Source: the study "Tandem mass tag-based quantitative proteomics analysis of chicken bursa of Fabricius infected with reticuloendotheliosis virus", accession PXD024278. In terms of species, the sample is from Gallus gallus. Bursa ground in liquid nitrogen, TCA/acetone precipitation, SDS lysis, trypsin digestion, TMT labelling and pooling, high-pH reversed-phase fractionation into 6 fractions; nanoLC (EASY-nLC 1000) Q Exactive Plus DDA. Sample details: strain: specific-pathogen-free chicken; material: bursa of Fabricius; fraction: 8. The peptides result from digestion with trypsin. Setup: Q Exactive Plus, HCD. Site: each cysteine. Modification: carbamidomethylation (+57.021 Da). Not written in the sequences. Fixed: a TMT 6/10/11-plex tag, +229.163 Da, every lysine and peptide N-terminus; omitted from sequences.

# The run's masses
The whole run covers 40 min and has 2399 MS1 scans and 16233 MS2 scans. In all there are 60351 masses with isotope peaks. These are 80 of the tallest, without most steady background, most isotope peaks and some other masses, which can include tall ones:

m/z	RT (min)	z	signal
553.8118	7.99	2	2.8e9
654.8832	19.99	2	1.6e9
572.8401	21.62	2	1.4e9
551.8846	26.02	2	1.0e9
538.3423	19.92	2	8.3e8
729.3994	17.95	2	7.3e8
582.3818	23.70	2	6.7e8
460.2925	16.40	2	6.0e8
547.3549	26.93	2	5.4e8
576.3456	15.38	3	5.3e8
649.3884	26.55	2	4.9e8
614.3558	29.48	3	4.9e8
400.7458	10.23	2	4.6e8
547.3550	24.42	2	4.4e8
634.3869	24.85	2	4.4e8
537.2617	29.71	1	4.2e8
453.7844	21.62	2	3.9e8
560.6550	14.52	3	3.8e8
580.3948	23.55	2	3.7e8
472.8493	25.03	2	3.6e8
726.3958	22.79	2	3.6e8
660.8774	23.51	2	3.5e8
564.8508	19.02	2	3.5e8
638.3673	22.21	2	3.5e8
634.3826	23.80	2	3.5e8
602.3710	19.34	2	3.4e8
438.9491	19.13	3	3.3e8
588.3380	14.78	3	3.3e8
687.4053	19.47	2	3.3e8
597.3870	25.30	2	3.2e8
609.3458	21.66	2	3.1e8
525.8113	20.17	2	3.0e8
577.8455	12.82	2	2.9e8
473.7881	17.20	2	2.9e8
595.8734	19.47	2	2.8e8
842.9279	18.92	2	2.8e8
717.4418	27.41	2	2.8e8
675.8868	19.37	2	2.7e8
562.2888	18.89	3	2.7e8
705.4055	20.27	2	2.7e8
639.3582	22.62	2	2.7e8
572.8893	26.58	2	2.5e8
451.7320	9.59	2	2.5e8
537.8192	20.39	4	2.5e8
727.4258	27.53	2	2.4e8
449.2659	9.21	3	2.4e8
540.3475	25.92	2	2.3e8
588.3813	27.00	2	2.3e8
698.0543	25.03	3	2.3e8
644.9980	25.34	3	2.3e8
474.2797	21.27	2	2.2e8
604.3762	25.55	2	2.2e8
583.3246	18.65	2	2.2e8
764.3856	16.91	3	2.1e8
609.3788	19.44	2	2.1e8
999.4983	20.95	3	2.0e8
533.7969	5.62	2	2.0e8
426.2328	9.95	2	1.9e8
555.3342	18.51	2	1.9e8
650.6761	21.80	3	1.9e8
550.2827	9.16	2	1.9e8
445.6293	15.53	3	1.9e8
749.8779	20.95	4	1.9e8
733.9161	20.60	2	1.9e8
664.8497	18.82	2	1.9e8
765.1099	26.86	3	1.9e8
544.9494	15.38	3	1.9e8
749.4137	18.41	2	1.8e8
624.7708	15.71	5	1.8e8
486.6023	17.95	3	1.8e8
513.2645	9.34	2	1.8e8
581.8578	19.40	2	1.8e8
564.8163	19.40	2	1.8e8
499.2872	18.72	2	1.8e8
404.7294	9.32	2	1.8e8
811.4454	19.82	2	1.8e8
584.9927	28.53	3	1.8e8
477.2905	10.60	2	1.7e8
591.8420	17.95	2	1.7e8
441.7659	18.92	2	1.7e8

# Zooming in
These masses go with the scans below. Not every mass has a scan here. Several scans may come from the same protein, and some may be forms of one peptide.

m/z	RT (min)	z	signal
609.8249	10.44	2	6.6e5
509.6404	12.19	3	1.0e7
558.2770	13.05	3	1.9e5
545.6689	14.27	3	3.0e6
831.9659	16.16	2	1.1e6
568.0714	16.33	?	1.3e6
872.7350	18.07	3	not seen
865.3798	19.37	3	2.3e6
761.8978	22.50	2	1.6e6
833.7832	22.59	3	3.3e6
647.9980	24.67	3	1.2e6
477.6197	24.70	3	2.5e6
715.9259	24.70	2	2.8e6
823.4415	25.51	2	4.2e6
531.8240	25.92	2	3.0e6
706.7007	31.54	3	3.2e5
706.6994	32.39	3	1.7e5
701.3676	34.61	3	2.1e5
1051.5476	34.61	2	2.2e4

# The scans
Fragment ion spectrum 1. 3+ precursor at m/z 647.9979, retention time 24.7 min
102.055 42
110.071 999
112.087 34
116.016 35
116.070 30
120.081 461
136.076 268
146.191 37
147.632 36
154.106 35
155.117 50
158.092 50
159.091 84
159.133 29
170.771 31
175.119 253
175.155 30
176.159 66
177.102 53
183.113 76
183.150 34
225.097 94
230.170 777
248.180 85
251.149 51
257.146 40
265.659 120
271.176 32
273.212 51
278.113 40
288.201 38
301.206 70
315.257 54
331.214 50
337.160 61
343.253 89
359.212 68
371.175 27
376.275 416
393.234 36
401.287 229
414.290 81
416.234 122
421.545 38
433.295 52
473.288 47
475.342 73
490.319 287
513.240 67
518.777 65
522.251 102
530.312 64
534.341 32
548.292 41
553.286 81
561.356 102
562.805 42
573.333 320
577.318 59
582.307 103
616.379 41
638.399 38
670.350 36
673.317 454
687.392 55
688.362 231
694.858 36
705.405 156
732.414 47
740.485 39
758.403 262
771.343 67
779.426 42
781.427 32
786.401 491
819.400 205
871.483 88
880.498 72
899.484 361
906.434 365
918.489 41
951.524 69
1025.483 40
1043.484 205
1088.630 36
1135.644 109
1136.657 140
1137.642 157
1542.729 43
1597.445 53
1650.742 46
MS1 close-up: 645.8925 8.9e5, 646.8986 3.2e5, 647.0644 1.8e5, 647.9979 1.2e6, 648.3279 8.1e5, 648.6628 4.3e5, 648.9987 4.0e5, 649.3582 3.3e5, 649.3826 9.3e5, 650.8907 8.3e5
Rank 1: EGPCLIHSMN(+0.98)GDLLR
How sure: very high
Lower-ranked matches: -
Annotation: {"Imm-E": 102.06, "Imm-H": 110.07, "Imm-R-NH3": 112.09, "y1-NH3": 158.09, "y1": 175.12, "internal HS": 225.10, "cleaved tag": 230.17, "internal IH": 251.15, "y2-NH3": 271.18, "y2": 288.20, "a1": 331.21, "b1": 359.21, "internal PCL": 371.18, "y3": 401.29, "b2": 416.23, "y9-H2O++": 513.24, "b7++": 518.78, "y9++": 522.25, "b8-H2O++": 553.29, "y5": 573.33, "y6-H2O": 670.35, "b4": 673.32, "y6": 688.36, "a5": 758.40, "b12++": 771.34, "b5": 786.40, "y7": 819.40, "b6": 899.48, "y8": 906.43, "y9-H2O": 1025.48, "y9": 1043.48}

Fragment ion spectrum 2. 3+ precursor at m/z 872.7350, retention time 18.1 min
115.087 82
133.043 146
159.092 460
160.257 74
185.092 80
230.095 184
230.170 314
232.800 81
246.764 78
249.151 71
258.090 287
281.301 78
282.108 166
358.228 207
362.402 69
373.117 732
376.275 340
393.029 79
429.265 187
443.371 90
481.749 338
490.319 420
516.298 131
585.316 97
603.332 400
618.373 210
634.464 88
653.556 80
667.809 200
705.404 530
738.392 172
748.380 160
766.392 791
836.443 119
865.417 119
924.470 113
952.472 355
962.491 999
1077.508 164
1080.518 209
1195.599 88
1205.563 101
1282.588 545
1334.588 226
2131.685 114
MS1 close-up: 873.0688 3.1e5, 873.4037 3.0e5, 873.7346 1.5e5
Rank 1: QASSYWQSDPCDPCSQNK
How sure: very high
Lower-ranked matches: -
Annotation: {"Imm-C(cam)": 133.04, "Imm-W": 159.09, "internal PC-CO": 230.10, "cleaved tag": 230.17, "internal PC": 258.09, "b1": 358.23, "internal DPC": 373.12, "y1": 376.28, "b2": 429.27, "y6++": 481.75, "y2": 490.32, "b3": 516.30, "b4-H2O": 585.32, "b4": 603.33, "y3": 618.37, "y9++": 667.81, "y4": 705.40, "a5": 738.39, "b5-H2O": 748.38, "b5": 766.39, "a6": 924.47, "b6": 952.47, "y6": 962.49, "y7": 1077.51, "b7": 1080.52, "b9": 1282.59, "y9": 1334.59}

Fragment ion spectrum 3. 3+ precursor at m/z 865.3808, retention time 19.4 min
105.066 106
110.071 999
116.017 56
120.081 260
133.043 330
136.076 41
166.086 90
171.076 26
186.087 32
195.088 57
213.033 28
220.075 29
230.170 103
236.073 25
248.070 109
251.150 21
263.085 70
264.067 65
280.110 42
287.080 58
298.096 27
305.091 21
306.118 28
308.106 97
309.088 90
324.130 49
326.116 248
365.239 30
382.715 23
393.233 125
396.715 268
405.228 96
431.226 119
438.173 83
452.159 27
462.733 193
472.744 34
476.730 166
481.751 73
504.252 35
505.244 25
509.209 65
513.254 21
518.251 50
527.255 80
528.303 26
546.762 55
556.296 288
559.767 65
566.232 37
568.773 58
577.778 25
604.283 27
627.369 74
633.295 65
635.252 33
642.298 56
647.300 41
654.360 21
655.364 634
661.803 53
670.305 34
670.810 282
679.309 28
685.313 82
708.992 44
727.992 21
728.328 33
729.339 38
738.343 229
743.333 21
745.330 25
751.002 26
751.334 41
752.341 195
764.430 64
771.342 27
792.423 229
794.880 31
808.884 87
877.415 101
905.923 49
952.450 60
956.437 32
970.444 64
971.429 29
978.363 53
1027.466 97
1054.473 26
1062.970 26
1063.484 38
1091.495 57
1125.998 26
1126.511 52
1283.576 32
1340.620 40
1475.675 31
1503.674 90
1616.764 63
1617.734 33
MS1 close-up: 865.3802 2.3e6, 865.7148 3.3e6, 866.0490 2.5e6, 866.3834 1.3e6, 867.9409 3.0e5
Rank 1: YYVHCTTEGYIHGENAGSCF
How sure: very high
Lower-ranked matches: -
Annotation: {"Imm-H": 110.07, "Imm-F": 120.08, "Imm-C(cam)": 133.04, "Imm-Y": 136.08, "y1": 166.09, "internal NA": 186.09, "internal HG": 195.09, "internal SC-CO": 220.08, "cleaved tag": 230.17, "internal SC": 248.07, "internal IH": 251.15, "internal GSC-H2O": 287.08, "internal HC": 298.10, "internal GSC": 305.09, "internal HGE-H2O": 306.12, "y2-H2O": 308.11, "internal HGE": 324.13, "y2": 326.12, "a1": 365.24, "b1": 393.23, "b4++": 396.72, "internal HGEN": 438.17, "y4-H2O": 452.16, "b5++": 476.73, "b6-H2O++": 518.25, "b6++": 527.26, "a2": 528.30, "b2": 556.30, "b7-H2O++": 568.77, "b7++": 577.78, "a3": 627.37, "b8-H2O++": 633.30, "b8++": 642.30, "b3": 655.36, "b9-H2O++": 661.80, "b9++": 670.81, "b10-H2O++": 743.33, "b10++": 752.34, "a4": 764.43, "b4": 792.42, "b11++": 808.88, "b12++": 877.42, "b13++": 905.92, "b5": 952.45, "b14++": 970.44, "y9": 978.36, "b15++": 1027.47, "b16-NH3++": 1054.47, "b17++": 1091.50, "b18-H2O++": 1126.00, "b9": 1340.62, "a10": 1475.68, "b10": 1503.67, "b11": 1616.76}

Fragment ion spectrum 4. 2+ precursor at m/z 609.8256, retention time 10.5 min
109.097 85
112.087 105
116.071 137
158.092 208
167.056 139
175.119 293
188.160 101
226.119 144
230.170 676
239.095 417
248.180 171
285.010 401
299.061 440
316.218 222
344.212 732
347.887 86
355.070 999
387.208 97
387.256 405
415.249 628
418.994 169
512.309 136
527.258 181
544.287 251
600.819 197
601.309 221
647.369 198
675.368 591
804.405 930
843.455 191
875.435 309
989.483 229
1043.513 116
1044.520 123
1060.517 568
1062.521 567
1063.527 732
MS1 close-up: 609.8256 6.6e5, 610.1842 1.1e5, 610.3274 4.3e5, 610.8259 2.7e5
Rank 1: NAPYPAGSGR
How sure: very high
Lower-ranked matches: -
Annotation: {"Imm-R-NH3": 112.09, "y1-NH3": 158.09, "y1": 175.12, "internal PAG": 226.12, "cleaved tag": 230.17, "a1": 316.22, "b1": 344.21, "a2": 387.26, "b2": 415.25, "b3": 512.31, "y6-NH3": 527.26, "y6": 544.29, "prec-H2O++": 600.82, "prec-NH3++": 601.31, "a4": 647.37, "b4": 675.37, "y8": 804.41, "b6": 843.46, "y9": 875.44, "b9": 1044.52}

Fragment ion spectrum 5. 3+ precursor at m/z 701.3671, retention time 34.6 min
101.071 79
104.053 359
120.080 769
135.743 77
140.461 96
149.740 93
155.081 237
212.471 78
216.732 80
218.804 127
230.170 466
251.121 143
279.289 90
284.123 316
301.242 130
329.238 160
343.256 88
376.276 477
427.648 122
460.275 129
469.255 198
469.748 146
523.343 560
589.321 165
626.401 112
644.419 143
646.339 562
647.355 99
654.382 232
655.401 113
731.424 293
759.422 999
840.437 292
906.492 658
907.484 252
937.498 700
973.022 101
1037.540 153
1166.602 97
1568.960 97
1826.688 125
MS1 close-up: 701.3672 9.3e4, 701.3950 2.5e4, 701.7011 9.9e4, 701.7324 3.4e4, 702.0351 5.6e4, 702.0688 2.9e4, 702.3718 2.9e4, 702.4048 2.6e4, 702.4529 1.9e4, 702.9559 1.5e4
Rank 1: VMEGIFMQPGEMFK
How sure: very high
Lower-ranked matches: -
Annotation: {"Imm-Q": 101.07, "Imm-M": 104.05, "Imm-F": 120.08, "internal PG": 155.08, "cleaved tag": 230.17, "internal PGE": 284.12, "a1": 301.24, "b1": 329.24, "y1": 376.28, "b2": 460.28, "y6++": 469.26, "y2": 523.34, "b3": 589.32, "b4": 646.34, "y3": 654.38, "b5": 759.42, "y5": 840.44, "b6": 906.49, "y6": 937.50, "b7": 1037.54}

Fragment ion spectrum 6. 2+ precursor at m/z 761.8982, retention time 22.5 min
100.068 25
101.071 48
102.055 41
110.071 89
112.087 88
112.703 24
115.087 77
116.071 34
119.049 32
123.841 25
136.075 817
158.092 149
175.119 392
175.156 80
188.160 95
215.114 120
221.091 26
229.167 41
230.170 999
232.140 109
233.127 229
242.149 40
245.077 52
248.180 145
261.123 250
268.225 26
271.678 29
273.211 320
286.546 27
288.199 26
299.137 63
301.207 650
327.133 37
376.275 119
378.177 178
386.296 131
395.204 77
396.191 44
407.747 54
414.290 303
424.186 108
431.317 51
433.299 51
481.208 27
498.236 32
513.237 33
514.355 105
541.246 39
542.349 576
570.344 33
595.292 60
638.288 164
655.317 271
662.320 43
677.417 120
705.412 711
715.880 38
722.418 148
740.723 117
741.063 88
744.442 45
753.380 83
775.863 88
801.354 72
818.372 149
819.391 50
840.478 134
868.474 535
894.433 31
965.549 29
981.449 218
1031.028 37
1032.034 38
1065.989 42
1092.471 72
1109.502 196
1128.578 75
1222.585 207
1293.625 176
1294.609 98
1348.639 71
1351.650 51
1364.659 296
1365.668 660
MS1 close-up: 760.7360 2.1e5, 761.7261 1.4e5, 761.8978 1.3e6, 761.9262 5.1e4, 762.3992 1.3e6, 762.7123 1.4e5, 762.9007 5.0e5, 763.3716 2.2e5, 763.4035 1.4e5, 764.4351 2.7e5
Rank 1: ALQYYPYYGR
How sure: very high
Lower-ranked matches: -
Annotation: {"Imm-Q": 101.07, "Imm-R-NH3": 112.09, "Imm-Y": 136.08, "y1-NH3": 158.09, "y1": 175.12, "y2-NH3": 215.11, "internal YG": 221.09, "cleaved tag": 230.17, "y2": 232.14, "internal YP-CO": 233.13, "internal LQ": 242.15, "internal YP": 261.12, "a1": 273.21, "internal YY-CO": 299.14, "b1": 301.21, "internal YY": 327.13, "y3-NH3": 378.18, "a2": 386.30, "y3": 395.20, "b2": 414.29, "internal YYP": 424.19, "internal PYYG": 481.21, "a3": 514.36, "b3": 542.35, "y5-NH3": 638.29, "y5": 655.32, "a4": 677.42, "b4": 705.41, "prec-NH3++": 753.38, "y6-NH3": 801.35, "a5": 840.48, "b5": 868.47, "y7": 981.45, "y8-NH3": 1092.47, "y8": 1109.50, "y9": 1222.59}

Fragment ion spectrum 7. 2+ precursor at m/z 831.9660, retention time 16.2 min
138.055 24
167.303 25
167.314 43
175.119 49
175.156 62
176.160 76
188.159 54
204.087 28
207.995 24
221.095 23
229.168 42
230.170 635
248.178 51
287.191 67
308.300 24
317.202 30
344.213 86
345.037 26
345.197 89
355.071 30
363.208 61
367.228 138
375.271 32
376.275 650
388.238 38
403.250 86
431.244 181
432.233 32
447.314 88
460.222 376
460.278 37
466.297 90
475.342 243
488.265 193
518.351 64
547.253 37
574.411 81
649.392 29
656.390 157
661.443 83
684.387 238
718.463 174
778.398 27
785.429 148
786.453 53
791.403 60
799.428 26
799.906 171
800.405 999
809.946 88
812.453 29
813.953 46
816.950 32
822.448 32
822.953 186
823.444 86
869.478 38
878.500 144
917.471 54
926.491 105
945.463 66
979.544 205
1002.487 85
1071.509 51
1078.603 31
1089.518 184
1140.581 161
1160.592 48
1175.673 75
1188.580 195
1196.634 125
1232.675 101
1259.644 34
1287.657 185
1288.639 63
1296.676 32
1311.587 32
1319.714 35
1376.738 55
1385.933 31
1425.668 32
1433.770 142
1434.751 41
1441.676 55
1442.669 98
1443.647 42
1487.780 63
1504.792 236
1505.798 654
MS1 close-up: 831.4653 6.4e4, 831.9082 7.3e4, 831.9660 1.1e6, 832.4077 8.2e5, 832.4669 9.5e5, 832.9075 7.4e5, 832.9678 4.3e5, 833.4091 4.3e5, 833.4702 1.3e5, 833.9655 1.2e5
Rank 1: GGSGPVTCGSVVK
How sure: very high
Lower-ranked matches: -
Annotation: {"cleaved tag": 230.17, "b1": 287.19, "b2": 344.21, "y1": 376.28, "a3": 403.25, "b3": 431.24, "y2": 475.34, "b4": 488.27, "y3": 574.41, "a6": 656.39, "y4": 661.44, "b6": 684.39, "y5": 718.46, "b7": 785.43, "prec-H2O++": 822.95, "prec-NH3++": 823.44, "y6": 878.50, "a8": 917.47, "b8": 945.46, "y7": 979.54, "b9": 1002.49, "b10-H2O": 1071.51, "y8": 1078.60, "b10": 1089.52, "a11": 1160.59, "y9": 1175.67, "b11": 1188.58, "y10": 1232.68, "b12": 1287.66, "y11": 1319.71, "y12": 1376.74}

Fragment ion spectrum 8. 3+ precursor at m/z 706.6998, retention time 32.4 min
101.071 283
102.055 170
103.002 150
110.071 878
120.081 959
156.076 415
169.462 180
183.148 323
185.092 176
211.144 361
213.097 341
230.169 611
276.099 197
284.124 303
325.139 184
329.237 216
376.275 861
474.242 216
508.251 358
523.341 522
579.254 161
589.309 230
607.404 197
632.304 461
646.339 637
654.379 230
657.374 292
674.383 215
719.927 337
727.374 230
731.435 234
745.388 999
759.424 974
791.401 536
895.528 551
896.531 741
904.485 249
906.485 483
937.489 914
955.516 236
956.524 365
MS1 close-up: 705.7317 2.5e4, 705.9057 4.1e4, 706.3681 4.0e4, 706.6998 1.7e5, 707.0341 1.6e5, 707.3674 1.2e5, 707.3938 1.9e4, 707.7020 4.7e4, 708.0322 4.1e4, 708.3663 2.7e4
Compared with scan 5, this peptide measures about 16.00 Da heavier. Recurring here: that scan's b3, b4, b5, b6, y1, y2, y3 and y6.
Rank 1: VMEGIFM(+15.99)QPGEMFK
How sure: very high
Lower-ranked matches: -
Annotation: {"Imm-Q": 101.07, "Imm-E": 102.06, "Imm-F": 120.08, "cleaved tag": 230.17, "internal PGE": 284.12, "b1": 329.24, "y1": 376.28, "y2": 523.34, "b3": 589.31, "b4": 646.34, "y3": 654.38, "b5": 759.42, "b6": 906.49, "y6": 937.49}

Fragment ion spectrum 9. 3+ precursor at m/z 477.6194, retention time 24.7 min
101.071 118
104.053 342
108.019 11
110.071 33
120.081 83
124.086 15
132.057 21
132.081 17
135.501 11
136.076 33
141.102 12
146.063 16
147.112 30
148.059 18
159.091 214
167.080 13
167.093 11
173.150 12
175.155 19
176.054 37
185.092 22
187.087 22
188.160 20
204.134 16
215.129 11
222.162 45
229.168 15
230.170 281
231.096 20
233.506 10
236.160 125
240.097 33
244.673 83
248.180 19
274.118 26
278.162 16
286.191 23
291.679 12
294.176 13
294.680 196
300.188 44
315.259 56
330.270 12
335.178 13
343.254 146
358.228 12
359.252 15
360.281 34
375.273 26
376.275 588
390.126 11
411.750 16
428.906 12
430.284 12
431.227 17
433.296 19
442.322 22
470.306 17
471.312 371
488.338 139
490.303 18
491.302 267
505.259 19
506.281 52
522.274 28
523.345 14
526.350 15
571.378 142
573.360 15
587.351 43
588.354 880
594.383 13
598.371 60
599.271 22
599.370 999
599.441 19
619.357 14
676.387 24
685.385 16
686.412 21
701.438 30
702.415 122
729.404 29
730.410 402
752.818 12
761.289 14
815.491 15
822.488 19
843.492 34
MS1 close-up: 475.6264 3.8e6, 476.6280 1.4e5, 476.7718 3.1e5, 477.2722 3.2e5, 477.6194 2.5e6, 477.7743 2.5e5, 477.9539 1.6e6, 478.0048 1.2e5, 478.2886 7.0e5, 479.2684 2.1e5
Rank 1: IQQMLPDK
How sure: very high
Lower-ranked matches: -
Annotation: {"Imm-Q": 101.07, "Imm-M": 104.05, "cleaved tag": 230.17, "y5+++": 278.16, "y3++": 294.68, "a1": 315.26, "b1": 343.25, "y1-NH3": 359.25, "y1": 376.28, "b2": 471.31, "y2": 491.30, "a3": 571.38, "y3": 588.35, "b3": 599.37, "y4": 701.44, "a4": 702.42, "b4": 730.41, "b5": 843.49}

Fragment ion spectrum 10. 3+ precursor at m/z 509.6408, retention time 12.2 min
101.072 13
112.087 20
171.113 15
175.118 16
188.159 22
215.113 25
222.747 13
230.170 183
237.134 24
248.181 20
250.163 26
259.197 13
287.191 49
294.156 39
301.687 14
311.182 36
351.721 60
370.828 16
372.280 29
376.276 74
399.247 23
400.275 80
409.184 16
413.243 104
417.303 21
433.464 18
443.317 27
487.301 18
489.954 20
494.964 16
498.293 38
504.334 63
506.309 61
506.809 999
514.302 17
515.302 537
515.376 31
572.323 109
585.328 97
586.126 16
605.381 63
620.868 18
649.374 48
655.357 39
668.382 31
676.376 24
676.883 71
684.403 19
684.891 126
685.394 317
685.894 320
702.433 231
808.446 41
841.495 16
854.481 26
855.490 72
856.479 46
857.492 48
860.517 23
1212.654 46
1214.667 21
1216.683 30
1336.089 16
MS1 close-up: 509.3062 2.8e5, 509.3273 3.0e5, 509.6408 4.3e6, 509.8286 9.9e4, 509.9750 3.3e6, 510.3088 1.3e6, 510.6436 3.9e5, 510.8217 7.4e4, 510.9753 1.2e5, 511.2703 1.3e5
Rank 1: GIDGPRPTQK
How sure: very high
Lower-ranked matches: -
Annotation: {"Imm-Q": 101.07, "Imm-R-NH3": 112.09, "cleaved tag": 230.17, "a1": 259.20, "b1": 287.19, "internal GPR": 311.18, "y4++": 351.72, "a2": 372.28, "y1": 376.28, "b2": 400.28, "b6++": 413.24, "y7-NH3++": 498.29, "y2": 504.33, "y7++": 506.81, "b3": 515.30, "b4": 572.32, "y3": 605.38, "y9++": 620.87, "y4": 702.43, "b6-NH3": 808.45}

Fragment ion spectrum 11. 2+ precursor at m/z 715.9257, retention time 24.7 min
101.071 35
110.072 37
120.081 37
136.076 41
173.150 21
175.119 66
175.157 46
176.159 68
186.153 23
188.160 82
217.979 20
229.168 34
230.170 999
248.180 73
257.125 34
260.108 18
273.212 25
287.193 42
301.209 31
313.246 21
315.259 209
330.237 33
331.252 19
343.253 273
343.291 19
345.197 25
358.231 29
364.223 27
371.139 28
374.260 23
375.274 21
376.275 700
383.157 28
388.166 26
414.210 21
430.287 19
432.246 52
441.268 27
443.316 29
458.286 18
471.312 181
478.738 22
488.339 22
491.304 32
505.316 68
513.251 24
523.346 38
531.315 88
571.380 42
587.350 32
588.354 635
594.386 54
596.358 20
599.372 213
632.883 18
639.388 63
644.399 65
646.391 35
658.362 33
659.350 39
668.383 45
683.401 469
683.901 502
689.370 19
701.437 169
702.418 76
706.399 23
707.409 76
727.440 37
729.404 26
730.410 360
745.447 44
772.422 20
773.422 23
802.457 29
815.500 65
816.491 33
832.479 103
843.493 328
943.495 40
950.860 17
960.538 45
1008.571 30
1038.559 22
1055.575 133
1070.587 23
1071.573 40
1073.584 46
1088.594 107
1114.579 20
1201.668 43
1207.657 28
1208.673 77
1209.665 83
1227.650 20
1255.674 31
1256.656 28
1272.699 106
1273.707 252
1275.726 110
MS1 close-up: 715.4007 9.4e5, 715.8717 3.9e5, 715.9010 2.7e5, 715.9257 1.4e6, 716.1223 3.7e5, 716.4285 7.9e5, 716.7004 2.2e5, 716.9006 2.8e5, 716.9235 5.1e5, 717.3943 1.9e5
Same neutral mass as scan 9, at another charge and at about the same time. The peaks in common include that scan's b2, b3, b4, b5, y1, y2, y3 and y4.
Rank 1: IQQMLPDK
How sure: very high
Lower-ranked matches: -
Annotation: {"Imm-Q": 101.07, "cleaved tag": 230.17, "internal QQ": 257.13, "internal QM": 260.11, "a1": 315.26, "b1": 343.25, "y1": 376.28, "internal QQM": 388.17, "a2": 443.32, "b2": 471.31, "y2": 491.30, "a3": 571.38, "y3": 588.35, "b3": 599.37, "y4": 701.44, "a4": 702.42, "prec-NH3++": 707.41, "b4": 730.41, "a5": 815.50, "y5": 832.48, "b5": 843.49, "y6": 960.54, "b7": 1055.58, "y7-H2O": 1070.59, "y7-NH3": 1071.57, "y7": 1088.59}

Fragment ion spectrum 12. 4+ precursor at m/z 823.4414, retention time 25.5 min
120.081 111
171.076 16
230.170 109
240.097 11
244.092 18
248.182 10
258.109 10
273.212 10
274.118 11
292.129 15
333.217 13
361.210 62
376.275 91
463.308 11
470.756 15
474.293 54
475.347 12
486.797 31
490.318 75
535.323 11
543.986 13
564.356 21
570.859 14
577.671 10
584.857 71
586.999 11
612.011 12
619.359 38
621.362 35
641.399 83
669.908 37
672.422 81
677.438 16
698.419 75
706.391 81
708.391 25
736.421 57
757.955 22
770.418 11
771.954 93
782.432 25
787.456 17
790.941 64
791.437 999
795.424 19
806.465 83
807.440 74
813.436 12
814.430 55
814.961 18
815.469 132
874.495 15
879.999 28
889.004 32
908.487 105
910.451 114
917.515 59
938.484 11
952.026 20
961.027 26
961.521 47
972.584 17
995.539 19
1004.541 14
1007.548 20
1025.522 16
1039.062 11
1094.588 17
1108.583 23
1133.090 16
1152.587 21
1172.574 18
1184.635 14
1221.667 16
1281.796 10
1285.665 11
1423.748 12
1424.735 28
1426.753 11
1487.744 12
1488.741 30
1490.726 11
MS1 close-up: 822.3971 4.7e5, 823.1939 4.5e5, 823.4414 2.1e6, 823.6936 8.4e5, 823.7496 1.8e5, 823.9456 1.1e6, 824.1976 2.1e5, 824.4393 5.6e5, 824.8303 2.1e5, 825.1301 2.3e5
Rank 1: KEQQPVLGGFSFGSSSTSVTTSENK selected as M+1
How sure: very high
Lower-ranked matches: -
Annotation: {"Imm-F": 120.08, "cleaved tag": 230.17, "internal GFS-H2O": 274.12, "internal GFS": 292.13, "y1": 376.28, "b4++": 486.80, "y2": 490.32, "b5++": 535.32, "b6++": 584.86, "y3": 619.36, "b7++": 641.40, "b8++": 669.91, "b9++": 698.42, "y4": 706.39, "b10++": 771.95, "b11-H2O++": 806.47, "y5": 807.44, "b11++": 815.47, "b12-H2O++": 880.00, "b12++": 889.00, "y6": 908.49, "b13++": 917.52, "b14-H2O++": 952.03, "b14++": 961.03, "b14++ 13C": 961.52, "b4": 972.58, "b15-H2O++": 995.54, "b15++": 1004.54, "y7": 1007.55, "b16-H2O++": 1039.06, "y8": 1094.59, "b18-H2O++": 1133.09, "b7": 1281.80}

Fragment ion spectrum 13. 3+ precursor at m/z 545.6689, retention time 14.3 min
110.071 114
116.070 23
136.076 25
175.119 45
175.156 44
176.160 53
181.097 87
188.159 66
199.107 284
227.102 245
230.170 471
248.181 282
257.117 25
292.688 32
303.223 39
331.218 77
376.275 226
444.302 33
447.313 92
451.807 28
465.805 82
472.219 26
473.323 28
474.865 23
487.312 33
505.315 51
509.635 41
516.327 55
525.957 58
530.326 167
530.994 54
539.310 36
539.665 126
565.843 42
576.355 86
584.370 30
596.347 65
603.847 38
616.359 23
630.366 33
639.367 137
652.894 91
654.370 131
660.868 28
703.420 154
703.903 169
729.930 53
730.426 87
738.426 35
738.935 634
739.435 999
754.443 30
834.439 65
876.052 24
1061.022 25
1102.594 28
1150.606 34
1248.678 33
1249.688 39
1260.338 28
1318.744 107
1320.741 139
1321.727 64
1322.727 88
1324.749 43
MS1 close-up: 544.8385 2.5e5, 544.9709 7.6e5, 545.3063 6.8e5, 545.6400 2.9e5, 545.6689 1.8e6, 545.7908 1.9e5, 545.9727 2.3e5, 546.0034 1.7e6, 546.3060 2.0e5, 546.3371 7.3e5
Rank 1: TLKEEAEK
How sure: very high
Lower-ranked matches: -
Annotation: {"cleaved tag": 230.17, "a1": 303.22, "b1": 331.22, "y1": 376.28, "b2": 444.30, "b4++": 465.81, "y2-H2O": 487.31, "y2": 505.32, "b5++": 530.33, "prec-H2O+++": 539.67, "b6++": 565.84, "y3": 576.36, "y6++": 596.35, "b7++": 630.37, "y7++": 652.89, "y5": 834.44}

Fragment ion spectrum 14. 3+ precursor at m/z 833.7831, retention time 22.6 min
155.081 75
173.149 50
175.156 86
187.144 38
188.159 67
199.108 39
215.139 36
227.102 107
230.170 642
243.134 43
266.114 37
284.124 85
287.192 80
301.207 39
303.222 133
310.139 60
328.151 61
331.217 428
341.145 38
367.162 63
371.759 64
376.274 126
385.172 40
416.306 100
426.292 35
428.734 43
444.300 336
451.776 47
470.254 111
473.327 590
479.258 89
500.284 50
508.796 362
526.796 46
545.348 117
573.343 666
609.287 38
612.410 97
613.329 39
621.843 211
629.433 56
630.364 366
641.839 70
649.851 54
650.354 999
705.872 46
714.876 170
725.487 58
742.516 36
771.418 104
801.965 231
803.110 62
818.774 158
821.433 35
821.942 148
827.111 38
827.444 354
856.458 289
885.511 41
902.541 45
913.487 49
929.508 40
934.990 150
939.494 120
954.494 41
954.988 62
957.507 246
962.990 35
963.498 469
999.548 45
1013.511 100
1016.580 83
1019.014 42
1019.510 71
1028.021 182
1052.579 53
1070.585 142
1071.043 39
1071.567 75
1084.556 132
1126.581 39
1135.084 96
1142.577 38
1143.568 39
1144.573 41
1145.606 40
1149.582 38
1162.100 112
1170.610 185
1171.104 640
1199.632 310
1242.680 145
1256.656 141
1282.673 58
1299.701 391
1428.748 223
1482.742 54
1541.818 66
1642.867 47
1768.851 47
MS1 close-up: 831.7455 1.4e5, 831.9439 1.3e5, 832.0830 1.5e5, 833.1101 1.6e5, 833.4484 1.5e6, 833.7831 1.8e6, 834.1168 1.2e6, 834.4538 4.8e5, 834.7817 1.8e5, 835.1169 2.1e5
Rank 1: TLEGPETLEGPENCLRPK selected as M+1
How sure: very high
Lower-ranked matches: -
Annotation: {"internal GP": 155.08, "internal TL-CO": 187.14, "internal PE-CO": 199.11, "internal TL": 215.14, "internal PE": 227.10, "cleaved tag": 230.17, "internal LE": 243.13, "internal EGP-H2O": 266.11, "internal EGP": 284.12, "a1": 303.22, "internal PET-H2O": 310.14, "internal PET": 328.15, "b1": 331.22, "internal PEN": 341.15, "y4++": 371.76, "y1": 376.27, "internal GPET": 385.17, "a2": 416.31, "b2-H2O": 426.29, "b2": 444.30, "y5++": 451.78, "y2": 473.33, "y6-NH3++": 500.28, "y6++": 508.80, "a3": 545.35, "b3": 573.34, "y8-NH3++": 613.33, "y8++": 621.84, "y3": 629.43, "b4": 630.36, "y9-NH3++": 641.84, "y9++": 650.35, "y10-H2O++": 705.87, "y10++": 714.88, "y4-NH3": 725.49, "y4": 742.52, "y11++": 771.42, "y12++": 821.94, "prec-H2O+++": 827.44, "b6": 856.46, "y5-NH3": 885.51, "y5": 902.54, "a7": 929.51, "y14++": 934.99, "b7-H2O": 939.49, "y15-H2O++": 954.49, "y15-NH3++": 954.99, "b7": 957.51, "y15++": 963.50, "b16++": 1013.51, "y6": 1016.58, "y16-H2O++": 1019.01, "y16-NH3++": 1019.51, "y16++": 1028.02, "b8-H2O": 1052.58, "b8": 1070.59, "y17++": 1084.56, "b9": 1199.63, "y8": 1242.68, "b10": 1256.66, "y9-NH3": 1282.67, "y9": 1299.70, "y10": 1428.75, "b12": 1482.74, "y11": 1541.82, "y12": 1642.87}

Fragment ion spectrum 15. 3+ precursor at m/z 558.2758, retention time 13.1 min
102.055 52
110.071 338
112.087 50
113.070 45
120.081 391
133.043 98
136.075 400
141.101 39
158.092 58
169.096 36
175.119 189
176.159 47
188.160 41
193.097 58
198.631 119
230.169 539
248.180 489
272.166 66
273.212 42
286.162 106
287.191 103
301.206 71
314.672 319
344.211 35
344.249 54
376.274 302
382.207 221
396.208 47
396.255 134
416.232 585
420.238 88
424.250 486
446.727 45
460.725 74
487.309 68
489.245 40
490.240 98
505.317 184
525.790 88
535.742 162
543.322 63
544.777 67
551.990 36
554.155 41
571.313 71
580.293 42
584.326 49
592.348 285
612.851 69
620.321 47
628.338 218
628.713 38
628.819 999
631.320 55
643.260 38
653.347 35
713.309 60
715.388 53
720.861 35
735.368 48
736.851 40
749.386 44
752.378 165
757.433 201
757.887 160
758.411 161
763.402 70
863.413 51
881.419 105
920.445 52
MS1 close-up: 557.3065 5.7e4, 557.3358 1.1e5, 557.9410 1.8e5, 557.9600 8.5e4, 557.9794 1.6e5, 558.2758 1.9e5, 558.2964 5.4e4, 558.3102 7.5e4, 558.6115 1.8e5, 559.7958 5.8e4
Rank 1: GHFGYECSEK selected as M+1
How sure: high
Lower-ranked matches: -
Annotation: {"Imm-E": 102.06, "Imm-H": 110.07, "Imm-F": 120.08, "Imm-C(cam)": 133.04, "Imm-Y": 136.08, "cleaved tag": 230.17, "b3++": 286.16, "b1": 287.19, "b4++": 314.67, "y1": 376.27, "b5++": 396.21, "a2": 396.26, "b2": 424.25, "b6++": 460.73, "y2-H2O": 487.31, "y2": 505.32, "a3": 543.32, "b3": 571.31, "y3": 592.35, "b4": 628.34, "y4": 752.38, "y5-H2O": 863.41, "y5": 881.42, "b6": 920.45}

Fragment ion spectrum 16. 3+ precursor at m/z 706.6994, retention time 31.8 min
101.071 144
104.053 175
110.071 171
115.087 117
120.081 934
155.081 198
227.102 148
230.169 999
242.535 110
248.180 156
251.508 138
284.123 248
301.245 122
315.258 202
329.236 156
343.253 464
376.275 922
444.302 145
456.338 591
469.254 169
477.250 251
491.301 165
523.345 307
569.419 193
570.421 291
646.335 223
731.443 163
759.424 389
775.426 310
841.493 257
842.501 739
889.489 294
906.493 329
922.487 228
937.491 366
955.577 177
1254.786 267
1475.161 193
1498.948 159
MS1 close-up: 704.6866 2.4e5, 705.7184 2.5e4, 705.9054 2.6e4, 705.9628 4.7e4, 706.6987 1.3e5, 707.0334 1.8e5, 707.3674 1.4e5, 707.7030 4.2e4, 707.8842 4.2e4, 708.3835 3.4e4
The same precursor as scan 8. Recurring here: scan 8's b1, b4, b5, b6, y1, y2 and y6.
Rank 1: VMEGIFM(+15.99)QPGEMFK
How sure: high
Lower-ranked matches: -
Annotation: {"Imm-Q": 101.07, "Imm-M": 104.05, "Imm-F": 120.08, "cleaved tag": 230.17, "internal PGE": 284.12, "a1": 301.25, "b1": 329.24, "y1": 376.28, "y6++": 469.25, "y2": 523.35, "b4": 646.34, "b5": 759.42, "b6": 906.49, "y6": 937.49}

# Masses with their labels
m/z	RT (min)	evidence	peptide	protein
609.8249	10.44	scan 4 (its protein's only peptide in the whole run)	NAPYPAGSGR	ZCCHC7 (rests on one peptide)
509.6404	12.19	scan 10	GIDGPRPTQK	LRBA
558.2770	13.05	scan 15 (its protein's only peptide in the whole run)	GHFGYECSEK selected as M+1	ZCCHC7 (rests on one peptide)
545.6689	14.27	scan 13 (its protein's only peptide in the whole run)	TLKEEAEK	NDC80 (rests on one peptide)
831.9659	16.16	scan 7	GGSGPVTCGSVVK	SDF2
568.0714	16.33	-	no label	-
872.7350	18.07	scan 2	QASSYWQSDPCDPCSQNK	NUP153
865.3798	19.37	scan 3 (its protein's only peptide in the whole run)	YYVHCTTEGYIHGENAGSCF	Ovocalyxin-32 (Q90YI1) (rests on one peptide)
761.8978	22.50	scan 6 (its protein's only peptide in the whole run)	ALQYYPYYGR	ATP1B1 (rests on one peptide)
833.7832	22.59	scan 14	TLEGPETLEGPENCLRPK selected as M+1	LRBA
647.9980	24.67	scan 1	EGPCLIHSMN(+0.98)GDLLR	LRBA
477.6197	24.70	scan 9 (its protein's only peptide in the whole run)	IQQMLPDK	RCOR1 (rests on one peptide)
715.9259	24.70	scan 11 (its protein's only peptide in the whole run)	IQQMLPDK	RCOR1 (rests on one peptide)
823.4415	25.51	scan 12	KEQQPVLGGFSFGSSSTSVTTSENK selected as M+1	NUP153
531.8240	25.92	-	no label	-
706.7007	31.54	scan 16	VMEGIFM(+15.99)QPGEMFK	SDF2
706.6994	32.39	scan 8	VMEGIFM(+15.99)QPGEMFK	SDF2
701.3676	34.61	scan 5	VMEGIFMQPGEMFK	SDF2
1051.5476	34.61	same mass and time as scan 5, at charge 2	VMEGIFMQPGEMFK	SDF2

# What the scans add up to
- Scans 1, 10 and 14: 3 peptides of LPS responsive beige-like anchor protein (LRBA, A0A8V0XM98). These scans cover residues 703-712 and 2758-2790 of its 2909 residues.
- Scans 2 and 12: 2 peptides of Nuclear pore complex protein Nup153 (NUP153, A0A8V0YGY2). These scans cover residues 649-666 and 1002-1026 of its 1455 residues.
- Scans 4 and 15: 2 peptides of Zinc finger CCHC domain-containing protein 7 (ZCCHC7, A0A8V0X767). These scans cover residues 144-153 and 382-391 of its 573 residues.
- Scans 5, 7, 8 and 16: 2 peptides of Stromal cell derived factor 2 (SDF2, A0A8V1AIS1). These scans cover residues 66-78 and 237-250 of its 258 residues.